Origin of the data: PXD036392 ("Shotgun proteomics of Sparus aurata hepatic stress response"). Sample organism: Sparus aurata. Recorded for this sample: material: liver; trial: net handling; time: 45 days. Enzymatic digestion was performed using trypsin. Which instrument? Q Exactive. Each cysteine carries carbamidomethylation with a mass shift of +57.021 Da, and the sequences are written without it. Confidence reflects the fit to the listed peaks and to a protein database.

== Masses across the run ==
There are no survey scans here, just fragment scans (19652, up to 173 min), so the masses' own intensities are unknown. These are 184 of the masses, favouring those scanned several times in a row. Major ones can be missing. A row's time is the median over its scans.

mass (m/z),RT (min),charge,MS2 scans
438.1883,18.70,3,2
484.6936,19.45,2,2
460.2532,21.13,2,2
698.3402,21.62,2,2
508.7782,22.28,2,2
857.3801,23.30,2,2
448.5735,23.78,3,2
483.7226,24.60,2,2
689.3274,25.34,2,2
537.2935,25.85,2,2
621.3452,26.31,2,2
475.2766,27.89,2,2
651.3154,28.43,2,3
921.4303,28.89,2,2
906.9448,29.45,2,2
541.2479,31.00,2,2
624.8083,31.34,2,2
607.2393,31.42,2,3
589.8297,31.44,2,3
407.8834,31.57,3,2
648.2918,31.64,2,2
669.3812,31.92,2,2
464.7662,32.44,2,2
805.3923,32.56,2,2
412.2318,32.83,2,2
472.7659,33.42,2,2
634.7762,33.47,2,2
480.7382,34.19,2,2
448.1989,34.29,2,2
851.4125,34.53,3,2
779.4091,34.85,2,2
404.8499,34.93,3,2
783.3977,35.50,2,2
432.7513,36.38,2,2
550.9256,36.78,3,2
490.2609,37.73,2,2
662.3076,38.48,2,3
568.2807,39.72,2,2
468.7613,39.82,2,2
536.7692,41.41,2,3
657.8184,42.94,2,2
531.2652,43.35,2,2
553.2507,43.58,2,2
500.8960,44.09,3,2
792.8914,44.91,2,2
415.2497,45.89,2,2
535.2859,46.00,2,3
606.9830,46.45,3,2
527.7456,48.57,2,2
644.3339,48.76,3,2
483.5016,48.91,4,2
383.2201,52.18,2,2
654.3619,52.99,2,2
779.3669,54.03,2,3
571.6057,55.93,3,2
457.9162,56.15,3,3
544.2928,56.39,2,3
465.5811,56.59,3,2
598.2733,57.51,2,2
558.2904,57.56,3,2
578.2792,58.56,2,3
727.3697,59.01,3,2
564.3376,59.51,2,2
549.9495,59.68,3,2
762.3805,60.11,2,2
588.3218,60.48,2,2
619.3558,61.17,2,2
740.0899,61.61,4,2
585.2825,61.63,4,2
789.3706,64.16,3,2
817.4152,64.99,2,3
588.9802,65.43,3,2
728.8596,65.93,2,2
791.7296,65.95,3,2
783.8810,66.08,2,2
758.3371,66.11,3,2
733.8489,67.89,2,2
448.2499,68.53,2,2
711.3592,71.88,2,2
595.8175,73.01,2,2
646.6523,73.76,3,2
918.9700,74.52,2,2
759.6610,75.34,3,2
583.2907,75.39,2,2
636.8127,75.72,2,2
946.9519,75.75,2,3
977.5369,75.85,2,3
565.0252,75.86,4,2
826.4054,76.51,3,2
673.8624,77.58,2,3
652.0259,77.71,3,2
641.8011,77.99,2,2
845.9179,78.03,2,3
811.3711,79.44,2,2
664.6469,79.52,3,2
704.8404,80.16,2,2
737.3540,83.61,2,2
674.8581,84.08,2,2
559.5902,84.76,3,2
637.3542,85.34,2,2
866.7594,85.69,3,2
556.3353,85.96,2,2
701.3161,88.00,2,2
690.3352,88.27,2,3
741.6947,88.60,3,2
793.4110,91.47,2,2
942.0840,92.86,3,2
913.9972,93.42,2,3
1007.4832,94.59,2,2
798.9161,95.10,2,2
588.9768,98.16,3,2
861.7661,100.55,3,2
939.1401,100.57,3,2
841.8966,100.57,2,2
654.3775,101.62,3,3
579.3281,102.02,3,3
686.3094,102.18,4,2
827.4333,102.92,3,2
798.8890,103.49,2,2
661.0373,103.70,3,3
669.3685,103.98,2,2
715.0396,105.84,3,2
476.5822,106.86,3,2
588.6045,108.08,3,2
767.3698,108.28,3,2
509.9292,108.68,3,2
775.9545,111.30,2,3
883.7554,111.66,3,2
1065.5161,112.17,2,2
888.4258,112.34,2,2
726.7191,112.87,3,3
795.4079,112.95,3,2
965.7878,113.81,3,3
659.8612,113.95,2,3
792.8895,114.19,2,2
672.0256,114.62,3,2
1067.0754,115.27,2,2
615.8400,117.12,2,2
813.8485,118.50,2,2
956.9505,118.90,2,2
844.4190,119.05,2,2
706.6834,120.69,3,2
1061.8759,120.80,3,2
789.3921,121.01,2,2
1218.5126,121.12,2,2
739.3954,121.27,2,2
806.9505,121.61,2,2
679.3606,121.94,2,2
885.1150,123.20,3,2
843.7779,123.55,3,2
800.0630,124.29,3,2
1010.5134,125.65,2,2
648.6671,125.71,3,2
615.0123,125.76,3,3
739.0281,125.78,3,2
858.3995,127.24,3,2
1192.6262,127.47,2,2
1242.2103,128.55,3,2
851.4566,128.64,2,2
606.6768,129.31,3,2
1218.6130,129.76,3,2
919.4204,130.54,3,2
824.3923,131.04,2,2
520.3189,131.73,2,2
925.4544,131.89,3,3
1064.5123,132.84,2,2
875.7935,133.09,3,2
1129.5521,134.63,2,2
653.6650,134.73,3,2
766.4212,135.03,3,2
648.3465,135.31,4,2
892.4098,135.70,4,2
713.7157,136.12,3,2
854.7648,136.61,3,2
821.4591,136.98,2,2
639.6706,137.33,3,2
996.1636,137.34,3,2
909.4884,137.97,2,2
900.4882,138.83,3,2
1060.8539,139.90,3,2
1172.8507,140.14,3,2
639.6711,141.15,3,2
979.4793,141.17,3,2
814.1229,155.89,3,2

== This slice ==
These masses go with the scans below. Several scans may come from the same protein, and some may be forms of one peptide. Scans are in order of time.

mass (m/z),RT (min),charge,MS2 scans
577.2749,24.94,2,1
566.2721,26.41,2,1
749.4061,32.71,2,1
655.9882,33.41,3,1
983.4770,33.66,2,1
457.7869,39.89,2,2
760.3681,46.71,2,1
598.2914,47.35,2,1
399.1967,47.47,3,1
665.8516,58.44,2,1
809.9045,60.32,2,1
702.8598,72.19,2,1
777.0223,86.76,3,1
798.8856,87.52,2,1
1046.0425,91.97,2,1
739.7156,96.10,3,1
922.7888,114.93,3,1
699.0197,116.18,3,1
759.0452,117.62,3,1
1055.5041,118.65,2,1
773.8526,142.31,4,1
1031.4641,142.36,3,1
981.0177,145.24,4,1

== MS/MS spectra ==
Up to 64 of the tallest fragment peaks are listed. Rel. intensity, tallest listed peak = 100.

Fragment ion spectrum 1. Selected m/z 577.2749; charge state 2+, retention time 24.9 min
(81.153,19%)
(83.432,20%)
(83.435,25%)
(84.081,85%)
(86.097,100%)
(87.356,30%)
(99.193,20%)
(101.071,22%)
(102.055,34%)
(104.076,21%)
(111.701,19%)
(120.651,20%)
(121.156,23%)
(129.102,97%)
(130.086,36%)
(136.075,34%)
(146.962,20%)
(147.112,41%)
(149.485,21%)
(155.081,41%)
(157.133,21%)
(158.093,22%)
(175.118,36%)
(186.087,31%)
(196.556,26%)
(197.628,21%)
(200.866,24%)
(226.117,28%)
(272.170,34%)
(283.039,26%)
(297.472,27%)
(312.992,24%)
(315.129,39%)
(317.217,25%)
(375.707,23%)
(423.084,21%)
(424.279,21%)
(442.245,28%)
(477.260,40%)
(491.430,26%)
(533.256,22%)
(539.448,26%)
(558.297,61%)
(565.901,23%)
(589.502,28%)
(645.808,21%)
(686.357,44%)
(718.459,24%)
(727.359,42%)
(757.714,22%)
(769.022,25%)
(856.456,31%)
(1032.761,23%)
Hits: no reliable match

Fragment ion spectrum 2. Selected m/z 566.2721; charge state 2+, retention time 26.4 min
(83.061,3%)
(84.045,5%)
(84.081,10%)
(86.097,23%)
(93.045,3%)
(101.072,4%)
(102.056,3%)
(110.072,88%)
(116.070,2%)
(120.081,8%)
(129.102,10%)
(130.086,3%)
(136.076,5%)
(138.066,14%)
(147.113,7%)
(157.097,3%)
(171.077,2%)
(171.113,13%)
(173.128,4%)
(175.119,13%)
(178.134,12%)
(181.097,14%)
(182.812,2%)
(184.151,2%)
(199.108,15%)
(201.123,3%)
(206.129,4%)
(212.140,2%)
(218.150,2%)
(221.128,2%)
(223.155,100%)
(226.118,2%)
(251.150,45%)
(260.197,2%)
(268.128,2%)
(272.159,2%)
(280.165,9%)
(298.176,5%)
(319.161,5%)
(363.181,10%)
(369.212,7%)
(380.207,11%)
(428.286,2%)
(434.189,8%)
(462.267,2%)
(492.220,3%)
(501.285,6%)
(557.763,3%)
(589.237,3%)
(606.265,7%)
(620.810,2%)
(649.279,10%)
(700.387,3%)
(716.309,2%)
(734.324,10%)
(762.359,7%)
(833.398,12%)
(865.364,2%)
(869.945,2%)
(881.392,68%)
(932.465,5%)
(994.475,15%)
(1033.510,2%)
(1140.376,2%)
Hits:
#1 HIFQNEGMR, probability 99%
Protein: Dicarboxylate carrier UCP2 (UCP1, A0A671VW90)
Annotation:
(83.061,3%) <?>
(84.045,5%) <imm. E-H2O>
(84.081,10%) <?>
(86.097,23%) <imm. L/I>
(93.045,3%) <?>
(101.072,4%) <imm. Q>
(102.056,3%) <imm. E>
(110.072,88%) <imm. H>
(116.070,2%) <?>
(120.081,8%) <imm. F>
(129.102,10%) <?>
(130.086,3%) <?>
(136.076,5%) <?>
(138.066,14%) <?>
(147.113,7%) <?>
(157.097,3%) <?>
(171.077,2%) <?>
(171.113,13%) <?>
(173.128,4%) <?>
(175.119,13%) <y1>
(178.134,12%) <?>
(181.097,14%) <?>
(182.812,2%) <?>
(184.151,2%) <?>
(199.108,15%) <?>
(201.123,3%) <?>
(206.129,4%) <?>
(212.140,2%) <?>
(218.150,2%) <?>
(221.128,2%) <?>
(223.155,100%) <a2>
(226.118,2%) <?>
(251.150,45%) <b2>
(260.197,2%) <?>
(268.128,2%) <?>
(272.159,2%) <?>
(280.165,9%) <?>
(298.176,5%) <?>
(319.161,5%) <?>
(363.181,10%) <y3>
(369.212,7%) <?>
(380.207,11%) <b3-H2O>
(428.286,2%) <?>
(434.189,8%) <?>
(462.267,2%) <?>
(492.220,3%) <y4>
(501.285,6%) <?>
(557.763,3%) <parent-NH3^2>
(589.237,3%) <y5-NH3>
(606.265,7%) <y5>
(620.810,2%) <?>
(649.279,10%) <?>
(700.387,3%) <?>
(716.309,2%) <y6-H2O>
(734.324,10%) <y6>
(762.359,7%) <?>
(833.398,12%) <?>
(865.364,2%) <?>
(869.945,2%) <?>
(881.392,68%) <y7>
(932.465,5%) <?>
(994.475,15%) <y8>
(1033.510,2%) <?>
(1140.376,2%) <?>

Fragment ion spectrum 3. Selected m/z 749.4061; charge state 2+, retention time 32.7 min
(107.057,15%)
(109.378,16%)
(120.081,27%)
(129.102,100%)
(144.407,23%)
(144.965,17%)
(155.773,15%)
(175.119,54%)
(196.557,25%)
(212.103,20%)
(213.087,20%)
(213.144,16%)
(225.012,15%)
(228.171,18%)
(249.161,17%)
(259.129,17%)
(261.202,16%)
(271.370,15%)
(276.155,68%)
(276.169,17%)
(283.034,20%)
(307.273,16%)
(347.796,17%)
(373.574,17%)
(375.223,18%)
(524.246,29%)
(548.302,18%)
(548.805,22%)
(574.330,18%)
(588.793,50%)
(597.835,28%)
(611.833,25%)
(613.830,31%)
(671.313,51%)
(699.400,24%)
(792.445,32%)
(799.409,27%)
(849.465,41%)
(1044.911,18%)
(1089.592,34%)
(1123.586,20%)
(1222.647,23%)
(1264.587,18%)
Hits:
#1 AVTHDFKPNIVKE, probability 99%
Protein: Beta-ureidopropionase (UPB1, A0A671XIF1)
Annotation:
(107.057,15%) <?>
(109.378,16%) <?>
(120.081,27%) <imm. F>
(129.102,100%) <?>
(144.407,23%) <?>
(144.965,17%) <?>
(155.773,15%) <?>
(175.119,54%) <?>
(196.557,25%) <?>
(212.103,20%) <?>
(213.087,20%) <?>
(213.144,16%) <?>
(225.012,15%) <?>
(228.171,18%) <?>
(249.161,17%) <?>
(259.129,17%) <y2-NH3>
(261.202,16%) <?>
(271.370,15%) <?>
(276.155,68%) <y2>
(276.169,17%) <?>
(283.034,20%) <?>
(307.273,16%) <?>
(347.796,17%) <?>
(373.574,17%) <?>
(375.223,18%) <y3>
(524.246,29%) <b5>
(548.302,18%) <?>
(548.805,22%) <?>
(574.330,18%) <?>
(588.793,50%) <?>
(597.835,28%) <?>
(611.833,25%) <b11^2>
(613.830,31%) <y10^2>
(671.313,51%) <b6>
(699.400,24%) <y6>
(792.445,32%) <?>
(799.409,27%) <b7>
(849.465,41%) <?>
(1044.911,18%) <?>
(1089.592,34%) <y9>
(1123.586,20%) <b10>
(1222.647,23%) <b11>
(1264.587,18%) <?>

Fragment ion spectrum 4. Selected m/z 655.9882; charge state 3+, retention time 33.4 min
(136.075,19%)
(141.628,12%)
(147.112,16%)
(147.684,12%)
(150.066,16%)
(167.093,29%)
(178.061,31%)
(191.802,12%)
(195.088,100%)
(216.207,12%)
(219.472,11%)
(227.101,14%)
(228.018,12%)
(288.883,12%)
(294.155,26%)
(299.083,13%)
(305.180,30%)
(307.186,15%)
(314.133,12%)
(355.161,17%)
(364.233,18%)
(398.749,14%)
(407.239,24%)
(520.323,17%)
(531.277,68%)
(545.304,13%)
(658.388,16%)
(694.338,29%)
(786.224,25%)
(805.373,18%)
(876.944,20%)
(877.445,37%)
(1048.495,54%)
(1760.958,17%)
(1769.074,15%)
Hits:
#1 GHVLLHCTPEQYPESAK, probability 99%
Protein: Dimethylarginine dimethylaminohydrolase 1 (DDAH1, A0A671Y2H0)
Annotation:
(136.075,19%) <imm. Y>
(141.628,12%) <?>
(147.112,16%) <y1>
(147.684,12%) <?>
(150.066,16%) <?>
(167.093,29%) <a2>
(178.061,31%) <?>
(191.802,12%) <?>
(195.088,100%) <b2>
(216.207,12%) <?>
(219.472,11%) <?>
(227.101,14%) <internal PE>
(228.018,12%) <?>
(288.883,12%) <?>
(294.155,26%) <b3>
(299.083,13%) <?>
(305.180,30%) <y3>
(307.186,15%) <?>
(314.133,12%) <internal PES>
(355.161,17%) <internal PEQ>
(364.233,18%) <internal LLH>
(398.749,14%) <?>
(407.239,24%) <b4>
(520.323,17%) <b5>
(531.277,68%) <y5>
(545.304,13%) <?>
(658.388,16%) <?>
(694.338,29%) <y6>
(786.224,25%) <?>
(805.373,18%) <y7-NH3>
(876.944,20%) <?>
(877.445,37%) <?>
(1048.495,54%) <y9>
(1760.958,17%) <?>
(1769.074,15%) <?>

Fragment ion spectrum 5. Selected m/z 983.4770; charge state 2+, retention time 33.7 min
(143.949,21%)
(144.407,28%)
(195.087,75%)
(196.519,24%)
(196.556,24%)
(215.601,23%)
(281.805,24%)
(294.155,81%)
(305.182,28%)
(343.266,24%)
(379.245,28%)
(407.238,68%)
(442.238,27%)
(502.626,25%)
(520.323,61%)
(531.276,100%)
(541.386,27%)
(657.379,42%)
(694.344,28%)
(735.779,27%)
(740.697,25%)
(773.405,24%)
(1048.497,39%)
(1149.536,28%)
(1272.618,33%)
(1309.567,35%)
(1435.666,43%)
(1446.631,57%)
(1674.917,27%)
Same neutral mass as scan 4, in a different charge state and at about the same time. Recurring here: scan 4's b2, b3, b4, b5, y3, y5, y6 and y9.
Hits:
#1 GHVLLHCTPEQYPESAK, probability 99%
Protein: Dimethylarginine dimethylaminohydrolase 1 (DDAH1, A0A671Y2H0)
Annotation:
(143.949,21%) <?>
(144.407,28%) <?>
(195.087,75%) <b2>
(196.519,24%) <?>
(196.556,24%) <?>
(215.601,23%) <?>
(281.805,24%) <?>
(294.155,81%) <b3>
(305.182,28%) <y3>
(343.266,24%) <?>
(379.245,28%) <a4>
(407.238,68%) <b4>
(442.238,27%) <?>
(502.626,25%) <?>
(520.323,61%) <b5>
(531.276,100%) <y5>
(541.386,27%) <?>
(657.379,42%) <b6>
(694.344,28%) <y6>
(735.779,27%) <?>
(740.697,25%) <?>
(773.405,24%) <?>
(1048.497,39%) <y9>
(1149.536,28%) <y10>
(1272.618,33%) <b11>
(1309.567,35%) <y11>
(1435.666,43%) <b12>
(1446.631,57%) <y12>
(1674.917,27%) <?>

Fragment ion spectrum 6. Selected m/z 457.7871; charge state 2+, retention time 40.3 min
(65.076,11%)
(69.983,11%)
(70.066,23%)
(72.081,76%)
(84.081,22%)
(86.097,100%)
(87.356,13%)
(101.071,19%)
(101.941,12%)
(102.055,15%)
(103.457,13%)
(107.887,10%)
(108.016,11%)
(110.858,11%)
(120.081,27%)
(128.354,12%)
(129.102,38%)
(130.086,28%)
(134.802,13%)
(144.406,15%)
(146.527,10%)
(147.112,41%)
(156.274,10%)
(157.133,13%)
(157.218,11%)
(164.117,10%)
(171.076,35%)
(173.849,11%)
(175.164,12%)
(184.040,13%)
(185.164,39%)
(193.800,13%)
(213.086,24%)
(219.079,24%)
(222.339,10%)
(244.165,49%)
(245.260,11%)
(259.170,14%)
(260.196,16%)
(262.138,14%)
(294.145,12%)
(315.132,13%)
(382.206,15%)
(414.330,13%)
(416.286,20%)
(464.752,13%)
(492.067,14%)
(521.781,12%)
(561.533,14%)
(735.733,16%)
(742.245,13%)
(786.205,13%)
Hits: unidentified

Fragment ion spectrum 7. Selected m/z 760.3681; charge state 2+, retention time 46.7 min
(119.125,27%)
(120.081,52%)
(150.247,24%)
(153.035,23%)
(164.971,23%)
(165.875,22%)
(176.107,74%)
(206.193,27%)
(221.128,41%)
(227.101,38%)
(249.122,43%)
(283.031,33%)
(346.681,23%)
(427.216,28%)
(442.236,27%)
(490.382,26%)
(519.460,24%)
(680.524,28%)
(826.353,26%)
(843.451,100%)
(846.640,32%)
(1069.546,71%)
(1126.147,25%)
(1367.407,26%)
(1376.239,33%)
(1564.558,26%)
Hits:
#1 FTSDPEPTVEVNGK, probability 60%
Protein: Glutathione reductase (GSR, A0A671XW88), if the peptide is right
Annotation:
(119.125,27%) <?>
(120.081,52%) <imm. F>
(150.247,24%) <?>
(153.035,23%) <?>
(164.971,23%) <?>
(165.875,22%) <?>
(176.107,74%) <?>
(206.193,27%) <?>
(221.128,41%) <a2>
(227.101,38%) <?>
(249.122,43%) <b2>
(283.031,33%) <?>
(346.681,23%) <?>
(427.216,28%) <internal EPTV>
(442.236,27%) <?>
(490.382,26%) <?>
(519.460,24%) <?>
(680.524,28%) <?>
(826.353,26%) <?>
(843.451,100%) <y8>
(846.640,32%) <?>
(1069.546,71%) <y10>
(1126.147,25%) <?>
(1367.407,26%) <?>
(1376.239,33%) <?>
(1564.558,26%) <?>

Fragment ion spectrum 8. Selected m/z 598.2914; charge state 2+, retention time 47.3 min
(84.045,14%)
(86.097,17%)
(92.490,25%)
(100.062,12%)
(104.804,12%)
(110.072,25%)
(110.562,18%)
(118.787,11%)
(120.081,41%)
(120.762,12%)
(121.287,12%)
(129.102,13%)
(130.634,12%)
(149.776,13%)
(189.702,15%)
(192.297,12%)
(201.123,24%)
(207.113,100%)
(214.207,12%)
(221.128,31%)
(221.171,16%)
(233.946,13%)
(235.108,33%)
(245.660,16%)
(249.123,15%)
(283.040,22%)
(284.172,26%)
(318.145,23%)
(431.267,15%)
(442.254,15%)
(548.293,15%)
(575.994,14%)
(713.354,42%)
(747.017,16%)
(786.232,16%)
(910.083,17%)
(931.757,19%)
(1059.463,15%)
Hits:
#1 SFTFGSVDAHK, probability 90%
Protein: Dipeptidyl peptidase 3 (DPP3, A0A671VN76)
Annotation:
(84.045,14%) <?>
(86.097,17%) <?>
(92.490,25%) <?>
(100.062,12%) <?>
(104.804,12%) <?>
(110.072,25%) <imm. H>
(110.562,18%) <?>
(118.787,11%) <?>
(120.081,41%) <imm. F>
(120.762,12%) <?>
(121.287,12%) <?>
(129.102,13%) <y1-H2O>
(130.634,12%) <?>
(149.776,13%) <?>
(189.702,15%) <?>
(192.297,12%) <?>
(201.123,24%) <?>
(207.113,100%) <a2>
(214.207,12%) <?>
(221.128,31%) <?>
(221.171,16%) <?>
(233.946,13%) <?>
(235.108,33%) <b2>
(245.660,16%) <?>
(249.123,15%) <?>
(283.040,22%) <?>
(284.172,26%) <y2>
(318.145,23%) <b3-H2O>
(431.267,15%) <?>
(442.254,15%) <?>
(548.293,15%) <?>
(575.994,14%) <?>
(713.354,42%) <y7>
(747.017,16%) <?>
(786.232,16%) <?>
(910.083,17%) <?>
(931.757,19%) <?>
(1059.463,15%) <?>

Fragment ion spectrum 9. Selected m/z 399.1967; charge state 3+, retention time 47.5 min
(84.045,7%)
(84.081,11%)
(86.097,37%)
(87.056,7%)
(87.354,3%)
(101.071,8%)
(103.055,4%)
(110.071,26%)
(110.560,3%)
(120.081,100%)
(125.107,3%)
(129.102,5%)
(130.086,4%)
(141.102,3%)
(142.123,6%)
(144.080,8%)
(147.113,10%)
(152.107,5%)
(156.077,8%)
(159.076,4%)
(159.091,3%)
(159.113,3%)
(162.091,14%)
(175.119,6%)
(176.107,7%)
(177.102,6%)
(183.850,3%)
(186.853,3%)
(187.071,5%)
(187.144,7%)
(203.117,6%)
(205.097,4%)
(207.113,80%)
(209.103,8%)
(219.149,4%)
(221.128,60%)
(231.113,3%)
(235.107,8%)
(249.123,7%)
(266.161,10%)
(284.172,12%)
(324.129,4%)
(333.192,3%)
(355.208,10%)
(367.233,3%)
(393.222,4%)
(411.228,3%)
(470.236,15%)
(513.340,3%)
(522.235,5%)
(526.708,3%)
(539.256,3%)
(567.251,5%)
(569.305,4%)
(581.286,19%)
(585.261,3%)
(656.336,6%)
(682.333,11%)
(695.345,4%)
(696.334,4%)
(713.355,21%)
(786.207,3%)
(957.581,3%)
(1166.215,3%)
The same neutral mass as scan 8, in a different charge state and at about the same time. Shared peaks include that scan's b2, y2 and y7.
Hits:
#1 SFTFGSVDAHK, probability 99%
Protein: Dipeptidyl peptidase 3 (DPP3, A0A671VN76)
Annotation:
(84.045,7%) <?>
(84.081,11%) <imm. K-NH3>
(86.097,37%) <?>
(87.056,7%) <?>
(87.354,3%) <?>
(101.071,8%) <?>
(103.055,4%) <?>
(110.071,26%) <imm. H>
(110.560,3%) <?>
(120.081,100%) <imm. F>
(125.107,3%) <?>
(129.102,5%) <y1-H2O>
(130.086,4%) <y1-NH3>
(141.102,3%) <?>
(142.123,6%) <?>
(144.080,8%) <?>
(147.113,10%) <y1>
(152.107,5%) <?>
(156.077,8%) <?>
(159.076,4%) <internal DA-CO>
(159.091,3%) <?>
(159.113,3%) <?>
(162.091,14%) <?>
(175.119,6%) <?>
(176.107,7%) <?>
(177.102,6%) <internal FG-CO>
(183.850,3%) <?>
(186.853,3%) <?>
(187.071,5%) <internal DA>
(187.144,7%) <?>
(203.117,6%) <?>
(205.097,4%) <internal FG>
(207.113,80%) <a2>
(209.103,8%) <internal AH>
(219.149,4%) <?>
(221.128,60%) <internal FT-CO>
(231.113,3%) <internal FT-H2O>
(235.107,8%) <b2>
(249.123,7%) <internal FT>
(266.161,10%) <y2-H2O>
(284.172,12%) <y2>
(324.129,4%) <internal DAH>
(333.192,3%) <?>
(355.208,10%) <y3>
(367.233,3%) <?>
(393.222,4%) <?>
(411.228,3%) <?>
(470.236,15%) <y4>
(513.340,3%) <?>
(522.235,5%) <b5-H2O>
(526.708,3%) <?>
(539.256,3%) <?>
(567.251,5%) <?>
(569.305,4%) <y5>
(581.286,19%) <?>
(585.261,3%) <?>
(656.336,6%) <y6>
(682.333,11%) <?>
(695.345,4%) <y7-H2O>
(696.334,4%) <y7-NH3>
(713.355,21%) <y7>
(786.207,3%) <?>
(957.581,3%) <?>
(1166.215,3%) <?>

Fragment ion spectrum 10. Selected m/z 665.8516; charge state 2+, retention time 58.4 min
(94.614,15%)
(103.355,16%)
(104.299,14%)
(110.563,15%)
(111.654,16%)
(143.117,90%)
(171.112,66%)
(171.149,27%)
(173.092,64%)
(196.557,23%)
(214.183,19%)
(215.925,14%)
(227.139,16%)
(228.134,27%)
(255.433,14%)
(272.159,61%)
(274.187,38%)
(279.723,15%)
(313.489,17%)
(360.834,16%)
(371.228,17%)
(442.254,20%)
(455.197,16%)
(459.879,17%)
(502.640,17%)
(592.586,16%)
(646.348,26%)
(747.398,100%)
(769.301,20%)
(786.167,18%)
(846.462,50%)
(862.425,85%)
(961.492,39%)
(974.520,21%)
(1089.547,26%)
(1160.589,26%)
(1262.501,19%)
Hits:
#1 AVADGAVTAADLTR, probability 90%
Protein: Cytochrome b-c1 complex subunit 2 (UQCRC2, A0A0F6MX55)
Annotation:
(94.614,15%) <?>
(103.355,16%) <?>
(104.299,14%) <?>
(110.563,15%) <?>
(111.654,16%) <?>
(143.117,90%) <a2>
(171.112,66%) <b2>
(171.149,27%) <?>
(173.092,64%) <?>
(196.557,23%) <?>
(214.183,19%) <?>
(215.925,14%) <?>
(227.139,16%) <?>
(228.134,27%) <internal GAV>
(255.433,14%) <?>
(272.159,61%) <internal AVT>
(274.187,38%) <?>
(279.723,15%) <?>
(313.489,17%) <?>
(360.834,16%) <?>
(371.228,17%) <?>
(442.254,20%) <?>
(455.197,16%) <?>
(459.879,17%) <?>
(502.640,17%) <?>
(592.586,16%) <?>
(646.348,26%) <y6>
(747.398,100%) <y7>
(769.301,20%) <?>
(786.167,18%) <?>
(846.462,50%) <y8>
(862.425,85%) <?>
(961.492,39%) <?>
(974.520,21%) <y10>
(1089.547,26%) <y11>
(1160.589,26%) <y12>
(1262.501,19%) <?>

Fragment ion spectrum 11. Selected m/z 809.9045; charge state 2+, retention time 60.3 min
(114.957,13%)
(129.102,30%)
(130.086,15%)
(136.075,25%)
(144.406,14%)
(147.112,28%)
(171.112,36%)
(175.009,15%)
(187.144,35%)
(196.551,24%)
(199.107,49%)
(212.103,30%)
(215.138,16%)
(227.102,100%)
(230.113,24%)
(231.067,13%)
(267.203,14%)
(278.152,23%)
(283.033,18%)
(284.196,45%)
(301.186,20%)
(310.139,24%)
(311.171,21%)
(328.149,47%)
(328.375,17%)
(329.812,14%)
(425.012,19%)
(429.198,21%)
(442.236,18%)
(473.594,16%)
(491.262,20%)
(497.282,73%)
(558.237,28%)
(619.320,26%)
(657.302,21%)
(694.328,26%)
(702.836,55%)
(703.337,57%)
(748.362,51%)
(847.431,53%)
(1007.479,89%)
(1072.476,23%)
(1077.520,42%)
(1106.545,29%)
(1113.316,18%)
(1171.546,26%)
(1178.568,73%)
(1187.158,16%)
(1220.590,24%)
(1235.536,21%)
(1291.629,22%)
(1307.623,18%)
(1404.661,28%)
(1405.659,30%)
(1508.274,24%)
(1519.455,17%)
Hits:
#1 ITPETTEVEQNVMK, probability 99%
Protein: Si:dkey-267n13.1 (zgc:110239, A0A671UJQ7)
Annotation:
(114.957,13%) <?>
(129.102,30%) <y1-H2O>
(130.086,15%) <y1-NH3>
(136.075,25%) <?>
(144.406,14%) <?>
(147.112,28%) <y1>
(171.112,36%) <?>
(175.009,15%) <?>
(187.144,35%) <a2>
(196.551,24%) <?>
(199.107,49%) <?>
(212.103,30%) <?>
(215.138,16%) <b2>
(227.102,100%) <?>
(230.113,24%) <?>
(231.067,13%) <?>
(267.203,14%) <?>
(278.152,23%) <y2>
(283.033,18%) <?>
(284.196,45%) <a3>
(301.186,20%) <?>
(310.139,24%) <internal TPE-H2O>
(311.171,21%) <?>
(328.149,47%) <internal TPE>
(328.375,17%) <?>
(329.812,14%) <?>
(425.012,19%) <?>
(429.198,21%) <internal TPET>
(442.236,18%) <?>
(473.594,16%) <?>
(491.262,20%) <y4>
(497.282,73%) <?>
(558.237,28%) <internal PETTE>
(619.320,26%) <y5>
(657.302,21%) <internal PETTEV>
(694.328,26%) <y12-NH3^2>
(702.836,55%) <y12^2>
(703.337,57%) <y12^2 isotope>
(748.362,51%) <y6>
(847.431,53%) <y7>
(1007.479,89%) <?>
(1072.476,23%) <?>
(1077.520,42%) <y9>
(1106.545,29%) <?>
(1113.316,18%) <?>
(1171.546,26%) <?>
(1178.568,73%) <y10>
(1187.158,16%) <?>
(1220.590,24%) <?>
(1235.536,21%) <?>
(1291.629,22%) <?>
(1307.623,18%) <?>
(1404.661,28%) <y12>
(1405.659,30%) <y12 isotope>
(1508.274,24%) <?>
(1519.455,17%) <?>

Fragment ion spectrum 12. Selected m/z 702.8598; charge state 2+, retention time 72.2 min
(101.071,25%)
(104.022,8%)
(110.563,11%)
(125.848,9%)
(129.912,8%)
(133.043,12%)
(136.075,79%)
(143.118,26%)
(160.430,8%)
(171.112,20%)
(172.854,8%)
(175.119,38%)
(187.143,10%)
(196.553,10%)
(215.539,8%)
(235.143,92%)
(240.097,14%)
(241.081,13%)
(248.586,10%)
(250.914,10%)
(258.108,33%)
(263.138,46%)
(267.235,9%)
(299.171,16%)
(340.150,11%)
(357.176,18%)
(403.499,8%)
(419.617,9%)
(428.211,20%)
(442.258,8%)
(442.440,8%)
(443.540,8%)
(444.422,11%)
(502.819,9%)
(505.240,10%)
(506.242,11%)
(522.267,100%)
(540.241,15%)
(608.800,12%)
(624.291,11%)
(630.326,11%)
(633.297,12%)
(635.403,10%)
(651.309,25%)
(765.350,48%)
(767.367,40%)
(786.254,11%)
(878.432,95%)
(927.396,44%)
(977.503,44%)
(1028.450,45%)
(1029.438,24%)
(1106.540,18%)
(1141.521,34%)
Hits:
#1 GIQEVLNEPSYR, probability 99%
Protein: UDP-glucuronosyltransferase (LOC115579830, A0A671VL54)
Annotation:
(101.071,25%) <imm. Q>
(104.022,8%) <?>
(110.563,11%) <?>
(125.848,9%) <?>
(129.912,8%) <?>
(133.043,12%) <?>
(136.075,79%) <imm. Y>
(143.118,26%) <a2>
(160.430,8%) <?>
(171.112,20%) <b2>
(172.854,8%) <?>
(175.119,38%) <y1>
(187.143,10%) <?>
(196.553,10%) <?>
(215.539,8%) <?>
(235.143,92%) <?>
(240.097,14%) <internal QE-H2O>
(241.081,13%) <?>
(248.586,10%) <?>
(250.914,10%) <?>
(258.108,33%) <internal QE>
(263.138,46%) <?>
(267.235,9%) <?>
(299.171,16%) <b3>
(340.150,11%) <?>
(357.176,18%) <internal QEV>
(403.499,8%) <?>
(419.617,9%) <?>
(428.211,20%) <b4>
(442.258,8%) <?>
(442.440,8%) <?>
(443.540,8%) <?>
(444.422,11%) <?>
(502.819,9%) <?>
(505.240,10%) <y4-NH3>
(506.242,11%) <?>
(522.267,100%) <y4>
(540.241,15%) <?>
(608.800,12%) <y10-H2O^2>
(624.291,11%) <?>
(630.326,11%) <?>
(633.297,12%) <y5-H2O>
(635.403,10%) <?>
(651.309,25%) <y5>
(765.350,48%) <y6>
(767.367,40%) <?>
(786.254,11%) <?>
(878.432,95%) <y7>
(927.396,44%) <?>
(977.503,44%) <y8>
(1028.450,45%) <?>
(1029.438,24%) <?>
(1106.540,18%) <y9>
(1141.521,34%) <?>

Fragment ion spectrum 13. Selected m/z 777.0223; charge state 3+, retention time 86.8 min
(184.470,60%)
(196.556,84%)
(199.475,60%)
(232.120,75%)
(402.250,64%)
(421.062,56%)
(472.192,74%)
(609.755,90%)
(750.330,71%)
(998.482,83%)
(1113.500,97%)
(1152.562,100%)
Hits: no confident match

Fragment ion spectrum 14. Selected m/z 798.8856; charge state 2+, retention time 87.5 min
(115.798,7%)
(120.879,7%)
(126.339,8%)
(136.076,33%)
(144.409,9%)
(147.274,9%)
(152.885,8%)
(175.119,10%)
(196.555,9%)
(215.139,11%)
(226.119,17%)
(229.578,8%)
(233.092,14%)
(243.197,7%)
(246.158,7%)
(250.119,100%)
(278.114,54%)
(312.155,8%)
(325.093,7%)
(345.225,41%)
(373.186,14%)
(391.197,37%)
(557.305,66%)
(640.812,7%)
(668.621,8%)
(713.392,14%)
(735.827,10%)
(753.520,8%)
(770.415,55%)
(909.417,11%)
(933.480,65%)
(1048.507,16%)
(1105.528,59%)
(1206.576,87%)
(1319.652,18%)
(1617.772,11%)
Hits:
#1 NYLTGDYGGVPDVAR, probability 99%
Protein: Aconitate hydratase, mitochondrial (ACO2, A0A671U1I2)
Annotation:
(115.798,7%) <?>
(120.879,7%) <?>
(126.339,8%) <?>
(136.076,33%) <imm. Y>
(144.409,9%) <?>
(147.274,9%) <?>
(152.885,8%) <?>
(175.119,10%) <y1>
(196.555,9%) <?>
(215.139,11%) <internal LT>
(226.119,17%) <?>
(229.578,8%) <?>
(233.092,14%) <?>
(243.197,7%) <?>
(246.158,7%) <y2>
(250.119,100%) <a2>
(278.114,54%) <b2>
(312.155,8%) <internal VPD>
(325.093,7%) <?>
(345.225,41%) <y3>
(373.186,14%) <b3-H2O>
(391.197,37%) <b3>
(557.305,66%) <y5>
(640.812,7%) <?>
(668.621,8%) <?>
(713.392,14%) <y7>
(735.827,10%) <?>
(753.520,8%) <?>
(770.415,55%) <y8>
(909.417,11%) <?>
(933.480,65%) <y9>
(1048.507,16%) <y10>
(1105.528,59%) <y11>
(1206.576,87%) <y12>
(1319.652,18%) <y13>
(1617.772,11%) <?>

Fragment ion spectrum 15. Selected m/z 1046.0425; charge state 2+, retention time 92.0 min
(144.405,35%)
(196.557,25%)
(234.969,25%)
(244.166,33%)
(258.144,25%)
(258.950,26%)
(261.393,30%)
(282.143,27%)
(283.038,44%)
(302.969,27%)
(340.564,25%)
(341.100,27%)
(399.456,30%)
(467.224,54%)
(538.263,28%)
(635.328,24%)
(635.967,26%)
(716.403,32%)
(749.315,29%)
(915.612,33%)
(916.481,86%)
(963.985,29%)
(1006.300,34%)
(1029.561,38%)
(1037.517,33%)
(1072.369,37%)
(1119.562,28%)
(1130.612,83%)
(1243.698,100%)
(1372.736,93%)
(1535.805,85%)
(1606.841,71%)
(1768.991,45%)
Hits:
#1 EAVNAAYELTLAEGNRLEK, probability 90%
Protein: Enoyl-CoA hydratase, mitochondrial (ECH, M9P050)
Annotation:
(144.405,35%) <?>
(196.557,25%) <?>
(234.969,25%) <?>
(244.166,33%) <?>
(258.144,25%) <y2-H2O>
(258.950,26%) <?>
(261.393,30%) <?>
(282.143,27%) <b3-H2O>
(283.038,44%) <?>
(302.969,27%) <?>
(340.564,25%) <?>
(341.100,27%) <?>
(399.456,30%) <?>
(467.224,54%) <b5-H2O>
(538.263,28%) <b6-H2O>
(635.328,24%) <?>
(635.967,26%) <?>
(716.403,32%) <y6>
(749.315,29%) <?>
(915.612,33%) <?>
(916.481,86%) <y8>
(963.985,29%) <b18-H2O^2>
(1006.300,34%) <?>
(1029.561,38%) <y9>
(1037.517,33%) <parent-NH3^2>
(1072.369,37%) <?>
(1119.562,28%) <?>
(1130.612,83%) <y10>
(1243.698,100%) <y11>
(1372.736,93%) <y12>
(1535.805,85%) <y13>
(1606.841,71%) <y14>
(1768.991,45%) <?>

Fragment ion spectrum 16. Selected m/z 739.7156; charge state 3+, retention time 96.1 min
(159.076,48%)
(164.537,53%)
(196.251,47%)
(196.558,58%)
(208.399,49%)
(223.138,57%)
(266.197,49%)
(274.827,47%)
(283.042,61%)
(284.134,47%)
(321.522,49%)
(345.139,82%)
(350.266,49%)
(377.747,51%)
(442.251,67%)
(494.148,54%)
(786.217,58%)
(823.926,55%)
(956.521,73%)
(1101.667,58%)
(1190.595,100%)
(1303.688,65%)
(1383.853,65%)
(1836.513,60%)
Hits:
#1 SADAVVIGGGSLGCQTIYHLAK, probability 60%
Protein: Sarcosine dehydrogenase, mitochondrial (SARDH, A0A671X3W7), if the peptide is right
Annotation:
(159.076,48%) <b2>
(164.537,53%) <?>
(196.251,47%) <?>
(196.558,58%) <?>
(208.399,49%) <?>
(223.138,57%) <?>
(266.197,49%) <?>
(274.827,47%) <?>
(283.042,61%) <?>
(284.134,47%) <?>
(321.522,49%) <?>
(345.139,82%) <b4>
(350.266,49%) <?>
(377.747,51%) <?>
(442.251,67%) <?>
(494.148,54%) <?>
(786.217,58%) <?>
(823.926,55%) <?>
(956.521,73%) <y8-NH3>
(1101.667,58%) <?>
(1190.595,100%) <y10>
(1303.688,65%) <y11>
(1383.853,65%) <?>
(1836.513,60%) <?>

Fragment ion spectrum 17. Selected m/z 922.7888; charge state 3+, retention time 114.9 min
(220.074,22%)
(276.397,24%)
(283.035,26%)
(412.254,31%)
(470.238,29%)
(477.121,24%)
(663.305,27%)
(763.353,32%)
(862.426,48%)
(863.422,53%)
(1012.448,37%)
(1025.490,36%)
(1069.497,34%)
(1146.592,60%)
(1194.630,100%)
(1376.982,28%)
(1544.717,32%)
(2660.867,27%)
Hits:
#1 MRQFEAVYGNQFTPCQLLLDHAK, probability 60%
Protein: Trifunctional enzyme subunit alpha, mitochondrial (HADHA, A0A671Z208), if the peptide is right
Annotation:
(220.074,22%) <?>
(276.397,24%) <?>
(283.035,26%) <?>
(412.254,31%) <?>
(470.238,29%) <y4>
(477.121,24%) <?>
(663.305,27%) <?>
(763.353,32%) <b6>
(862.426,48%) <b7>
(863.422,53%) <b7 isotope>
(1012.448,37%) <?>
(1025.490,36%) <b8>
(1069.497,34%) <?>
(1146.592,60%) <?>
(1194.630,100%) <y10>
(1376.982,28%) <?>
(1544.717,32%) <?>
(2660.867,27%) <?>

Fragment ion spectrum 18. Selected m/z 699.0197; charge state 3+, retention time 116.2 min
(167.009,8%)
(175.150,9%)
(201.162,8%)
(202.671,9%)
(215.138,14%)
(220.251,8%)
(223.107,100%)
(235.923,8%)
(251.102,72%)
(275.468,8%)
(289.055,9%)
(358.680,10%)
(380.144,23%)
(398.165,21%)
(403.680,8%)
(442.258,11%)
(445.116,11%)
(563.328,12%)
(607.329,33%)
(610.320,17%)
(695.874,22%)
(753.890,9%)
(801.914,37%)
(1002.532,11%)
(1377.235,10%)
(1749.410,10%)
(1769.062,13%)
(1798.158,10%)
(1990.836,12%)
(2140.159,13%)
Hits: unassigned

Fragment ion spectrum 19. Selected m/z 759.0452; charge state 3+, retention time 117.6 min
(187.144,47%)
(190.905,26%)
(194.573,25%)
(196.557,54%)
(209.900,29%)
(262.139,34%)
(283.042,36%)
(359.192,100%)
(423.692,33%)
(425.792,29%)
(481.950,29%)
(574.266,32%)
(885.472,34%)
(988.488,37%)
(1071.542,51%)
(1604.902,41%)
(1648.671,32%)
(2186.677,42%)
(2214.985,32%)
Hits:
#1 TGRGEIASLADQFQDDLVPDK, probability 60%
Protein: a variant or close relative of Aconitate hydratase, mitochondrial (ACO2, A0A671U1I2), if the peptide is right
Annotation:
(187.144,47%) <?>
(190.905,26%) <?>
(194.573,25%) <?>
(196.557,54%) <?>
(209.900,29%) <?>
(262.139,34%) <y2>
(283.042,36%) <?>
(359.192,100%) <y3>
(423.692,33%) <?>
(425.792,29%) <?>
(481.950,29%) <?>
(574.266,32%) <?>
(885.472,34%) <b9>
(988.488,37%) <?>
(1071.542,51%) <b11>
(1604.902,41%) <?>
(1648.671,32%) <?>
(2186.677,42%) <?>
(2214.985,32%) <?>

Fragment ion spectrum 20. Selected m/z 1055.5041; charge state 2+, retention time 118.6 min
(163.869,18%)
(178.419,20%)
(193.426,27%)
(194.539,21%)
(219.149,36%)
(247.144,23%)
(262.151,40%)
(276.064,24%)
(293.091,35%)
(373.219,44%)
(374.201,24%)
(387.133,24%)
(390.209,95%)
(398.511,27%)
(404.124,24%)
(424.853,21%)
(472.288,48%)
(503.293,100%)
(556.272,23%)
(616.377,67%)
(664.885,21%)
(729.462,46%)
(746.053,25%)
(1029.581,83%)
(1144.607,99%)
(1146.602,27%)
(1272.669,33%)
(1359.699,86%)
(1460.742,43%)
Hits:
#1 VFCDQTSQN[+0.9840]GGWLLIQSR, probability 99%
Protein: Fibrinogen beta chain (fgb, A0A671UJ46)
Annotation:
(163.869,18%) <?>
(178.419,20%) <?>
(193.426,27%) <?>
(194.539,21%) <?>
(219.149,36%) <a2>
(247.144,23%) <b2>
(262.151,40%) <y2>
(276.064,24%) <internal CD>
(293.091,35%) <?>
(373.219,44%) <?>
(374.201,24%) <?>
(387.133,24%) <?>
(390.209,95%) <y3>
(398.511,27%) <?>
(404.124,24%) <internal CDQ>
(424.853,21%) <?>
(472.288,48%) <?>
(503.293,100%) <y4>
(556.272,23%) <?>
(616.377,67%) <y5>
(664.885,21%) <?>
(729.462,46%) <y6>
(746.053,25%) <?>
(1029.581,83%) <y9>
(1144.607,99%) <y10>
(1146.602,27%) <?>
(1272.669,33%) <y11>
(1359.699,86%) <y12>
(1460.742,43%) <y13>

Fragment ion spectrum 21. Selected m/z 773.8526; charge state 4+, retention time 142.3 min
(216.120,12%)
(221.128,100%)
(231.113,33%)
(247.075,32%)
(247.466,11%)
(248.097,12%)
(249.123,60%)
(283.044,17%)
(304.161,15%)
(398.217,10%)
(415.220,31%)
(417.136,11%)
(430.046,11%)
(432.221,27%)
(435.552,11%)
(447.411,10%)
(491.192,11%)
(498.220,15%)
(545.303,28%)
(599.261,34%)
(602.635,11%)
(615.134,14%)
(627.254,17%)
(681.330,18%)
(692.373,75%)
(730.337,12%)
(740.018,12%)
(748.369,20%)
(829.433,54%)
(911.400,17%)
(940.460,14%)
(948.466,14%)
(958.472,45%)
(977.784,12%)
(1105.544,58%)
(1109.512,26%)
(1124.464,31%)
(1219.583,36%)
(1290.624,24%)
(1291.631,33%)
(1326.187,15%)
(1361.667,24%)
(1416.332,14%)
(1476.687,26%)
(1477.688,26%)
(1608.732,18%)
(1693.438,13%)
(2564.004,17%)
Hits:
#1 FTLDCTHPVEDGIMDAANFEHFLQER, probability 99%
Protein: Large ribosomal subunit protein eL22 (A0A671VHW6)
Annotation:
(216.120,12%) <?>
(221.128,100%) <a2>
(231.113,33%) <b2-H2O>
(247.075,32%) <internal MD>
(247.466,11%) <?>
(248.097,12%) <?>
(249.123,60%) <b2>
(283.044,17%) <?>
(304.161,15%) <y2>
(398.217,10%) <internal HFL>
(415.220,31%) <y6^2>
(417.136,11%) <?>
(430.046,11%) <?>
(432.221,27%) <y3>
(435.552,11%) <?>
(447.411,10%) <?>
(491.192,11%) <?>
(498.220,15%) <internal PVEDG>
(545.303,28%) <y4>
(599.261,34%) <?>
(602.635,11%) <?>
(615.134,14%) <?>
(627.254,17%) <?>
(681.330,18%) <y11^2>
(692.373,75%) <y5>
(730.337,12%) <y12-NH3^2>
(740.018,12%) <y19^3>
(748.369,20%) <?>
(829.433,54%) <y6>
(911.400,17%) <?>
(940.460,14%) <y7-H2O>
(948.466,14%) <?>
(958.472,45%) <y7>
(977.784,12%) <?>
(1105.544,58%) <y8>
(1109.512,26%) <y19^2>
(1124.464,31%) <?>
(1219.583,36%) <y9>
(1290.624,24%) <y10>
(1291.631,33%) <y10 isotope>
(1326.187,15%) <?>
(1361.667,24%) <y11>
(1416.332,14%) <?>
(1476.687,26%) <y12>
(1477.688,26%) <y12 isotope>
(1608.732,18%) <?>
(1693.438,13%) <?>
(2564.004,17%) <?>

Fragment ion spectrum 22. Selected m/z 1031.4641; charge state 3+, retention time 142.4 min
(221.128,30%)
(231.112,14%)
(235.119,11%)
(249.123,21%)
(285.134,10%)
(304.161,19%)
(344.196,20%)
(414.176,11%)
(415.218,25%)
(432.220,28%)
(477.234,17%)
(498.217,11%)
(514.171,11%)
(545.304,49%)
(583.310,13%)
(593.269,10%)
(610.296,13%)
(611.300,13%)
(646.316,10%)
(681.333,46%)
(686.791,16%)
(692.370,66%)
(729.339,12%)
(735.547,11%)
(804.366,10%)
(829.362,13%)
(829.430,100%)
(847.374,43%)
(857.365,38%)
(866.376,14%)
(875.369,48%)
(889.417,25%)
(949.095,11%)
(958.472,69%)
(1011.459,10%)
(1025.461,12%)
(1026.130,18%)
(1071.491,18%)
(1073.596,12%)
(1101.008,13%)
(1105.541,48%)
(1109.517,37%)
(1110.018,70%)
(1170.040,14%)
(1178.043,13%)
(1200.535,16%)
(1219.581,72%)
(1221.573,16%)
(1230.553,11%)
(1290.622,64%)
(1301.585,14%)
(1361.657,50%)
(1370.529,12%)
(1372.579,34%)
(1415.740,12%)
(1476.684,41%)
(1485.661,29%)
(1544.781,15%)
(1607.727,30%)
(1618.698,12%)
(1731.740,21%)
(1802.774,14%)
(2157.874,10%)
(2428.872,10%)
Same neutral mass as scan 21, in a different charge state and at about the same time. Shared peaks include that scan's y7, y8, y9, y10, y11, y11^2, y12 and y19^2.
Hits:
#1 FTLDCTHPVEDGIMDAANFEHFLQER, probability 99%
Protein: Large ribosomal subunit protein eL22 (A0A671VHW6)
Annotation:
(221.128,30%) <a2>
(231.112,14%) <b2-H2O>
(235.119,11%) <internal HP>
(249.123,21%) <b2>
(285.134,10%) <internal HF>
(304.161,19%) <y2>
(344.196,20%) <b3-H2O>
(414.176,11%) <internal FEH>
(415.218,25%) <y6^2>
(432.220,28%) <y3>
(477.234,17%) <b4>
(498.217,11%) <internal PVEDG>
(514.171,11%) <internal DCTH>
(545.304,49%) <y4>
(583.310,13%) <?>
(593.269,10%) <?>
(610.296,13%) <y9^2>
(611.300,13%) <internal PVEDGI>
(646.316,10%) <?>
(681.333,46%) <y11^2>
(686.791,16%) <b12^2>
(692.370,66%) <y5>
(729.339,12%) <?>
(735.547,11%) <?>
(804.366,10%) <y13^2>
(829.362,13%) <?>
(829.430,100%) <y6>
(847.374,43%) <a7>
(857.365,38%) <b7-H2O>
(866.376,14%) <b15^2>
(875.369,48%) <b7>
(889.417,25%) <y15^2>
(949.095,11%) <?>
(958.472,69%) <y7>
(1011.459,10%) <y17^2>
(1025.461,12%) <parent-H2O^3>
(1026.130,18%) <?>
(1071.491,18%) <b9>
(1073.596,12%) <?>
(1101.008,13%) <y19-NH3^2>
(1105.541,48%) <y8>
(1109.517,37%) <y19^2>
(1110.018,70%) <y19^2 isotope>
(1170.040,14%) <?>
(1178.043,13%) <y20^2>
(1200.535,16%) <b10>
(1219.581,72%) <y9>
(1221.573,16%) <?>
(1230.553,11%) <?>
(1290.622,64%) <y10>
(1301.585,14%) <?>
(1361.657,50%) <y11>
(1370.529,12%) <?>
(1372.579,34%) <b12>
(1415.740,12%) <?>
(1476.684,41%) <y12>
(1485.661,29%) <b13>
(1544.781,15%) <?>
(1607.727,30%) <y13>
(1618.698,12%) <?>
(1731.740,21%) <b15>
(1802.774,14%) <b16>
(2157.874,10%) <?>
(2428.872,10%) <?>

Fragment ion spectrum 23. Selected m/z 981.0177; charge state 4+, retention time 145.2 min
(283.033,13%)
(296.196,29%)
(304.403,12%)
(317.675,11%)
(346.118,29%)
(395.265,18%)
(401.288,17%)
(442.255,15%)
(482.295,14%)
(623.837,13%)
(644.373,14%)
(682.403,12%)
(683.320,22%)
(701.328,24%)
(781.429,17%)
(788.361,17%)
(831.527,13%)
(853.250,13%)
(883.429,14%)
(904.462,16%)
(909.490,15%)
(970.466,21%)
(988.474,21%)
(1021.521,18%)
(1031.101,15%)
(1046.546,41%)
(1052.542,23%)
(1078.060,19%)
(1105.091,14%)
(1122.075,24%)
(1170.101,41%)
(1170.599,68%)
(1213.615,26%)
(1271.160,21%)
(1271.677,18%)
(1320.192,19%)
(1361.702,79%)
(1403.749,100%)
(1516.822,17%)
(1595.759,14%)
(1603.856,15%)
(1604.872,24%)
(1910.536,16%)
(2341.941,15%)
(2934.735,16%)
Hits:
#1 ELCGQLSLSPVVVISPSLSGMYSLPFLHQHQDLIR, probability 90%
Protein: Putative protein-lysine deacylase ABHD14B (ABHD14B, A0A671W9Q2)
Annotation:
(283.033,13%) <?>
(296.196,29%) <internal PVV>
(304.403,12%) <?>
(317.675,11%) <?>
(346.118,29%) <internal CGQ>
(395.265,18%) <internal PVVV>
(401.288,17%) <y3>
(442.255,15%) <?>
(482.295,14%) <?>
(623.837,13%) <?>
(644.373,14%) <y5>
(682.403,12%) <?>
(683.320,22%) <b6-H2O>
(701.328,24%) <b6>
(781.429,17%) <y6>
(788.361,17%) <b7>
(831.527,13%) <?>
(853.250,13%) <?>
(883.429,14%) <b8-H2O>
(904.462,16%) <?>
(909.490,15%) <y7>
(970.466,21%) <b9-H2O>
(988.474,21%) <b9>
(1021.521,18%) <y17^2>
(1031.101,15%) <?>
(1046.546,41%) <y8>
(1052.542,23%) <?>
(1078.060,19%) <y18^2>
(1105.091,14%) <?>
(1122.075,24%) <?>
(1170.101,41%) <y20^2>
(1170.599,68%) <y20^2 isotope>
(1213.615,26%) <y21^2>
(1271.160,21%) <?>
(1271.677,18%) <?>
(1320.192,19%) <?>
(1361.702,79%) <?>
(1403.749,100%) <y11>
(1516.822,17%) <y12>
(1595.759,14%) <?>
(1603.856,15%) <y13>
(1604.872,24%) <y13 isotope>
(1910.536,16%) <?>
(2341.941,15%) <?>
(2934.735,16%) <?>

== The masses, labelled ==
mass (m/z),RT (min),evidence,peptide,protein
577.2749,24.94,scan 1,unlabelled,-
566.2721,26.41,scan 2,HIFQNEGMR,UCP1
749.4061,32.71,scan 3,AVTHDFKPNIVKE,UPB1
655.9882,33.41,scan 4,GHVLLHCTPEQYPESAK,DDAH1
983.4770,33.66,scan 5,GHVLLHCTPEQYPESAK,DDAH1
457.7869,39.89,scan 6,unlabelled,-
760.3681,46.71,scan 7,FTSDPEPTVEVNGK (uncertain),"GSR, if the peptide is right"
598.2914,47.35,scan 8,SFTFGSVDAHK,DPP3
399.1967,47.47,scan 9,SFTFGSVDAHK,DPP3
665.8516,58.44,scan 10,AVADGAVTAADLTR,UQCRC2
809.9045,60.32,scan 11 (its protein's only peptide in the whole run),ITPETTEVEQNVMK,Si:dkey-267n13.1 (A0A671UJQ7) (rests on one peptide)
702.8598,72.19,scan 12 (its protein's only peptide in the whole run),GIQEVLNEPSYR,UDP-glucuronosyltransferase (A0A671VL54) (rests on one peptide)
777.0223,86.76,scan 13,unlabelled,-
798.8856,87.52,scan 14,NYLTGDYGGVPDVAR,ACO2
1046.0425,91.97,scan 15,EAVNAAYELTLAEGNRLEK,ECH
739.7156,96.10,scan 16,SADAVVIGGGSLGCQTIYHLAK (uncertain),"SARDH, if the peptide is right"
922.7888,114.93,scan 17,MRQFEAVYGNQFTPCQLLLDHAK (uncertain),"HADHA, if the peptide is right"
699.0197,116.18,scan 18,unlabelled,-
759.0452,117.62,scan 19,TGRGEIASLADQFQDDLVPDK (uncertain),"a variant or close relative of ACO2, if the peptide is right"
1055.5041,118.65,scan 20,VFCDQTSQN[+0.9840]GGWLLIQSR,fgb
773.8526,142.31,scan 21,FTLDCTHPVEDGIMDAANFEHFLQER,Large ribosomal subunit protein eL22 (A0A671VHW6)
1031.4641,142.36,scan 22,FTLDCTHPVEDGIMDAANFEHFLQER,Large ribosomal subunit protein eL22 (A0A671VHW6)
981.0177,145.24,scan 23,ELCGQLSLSPVVVISPSLSGMYSLPFLHQHQDLIR,ABHD14B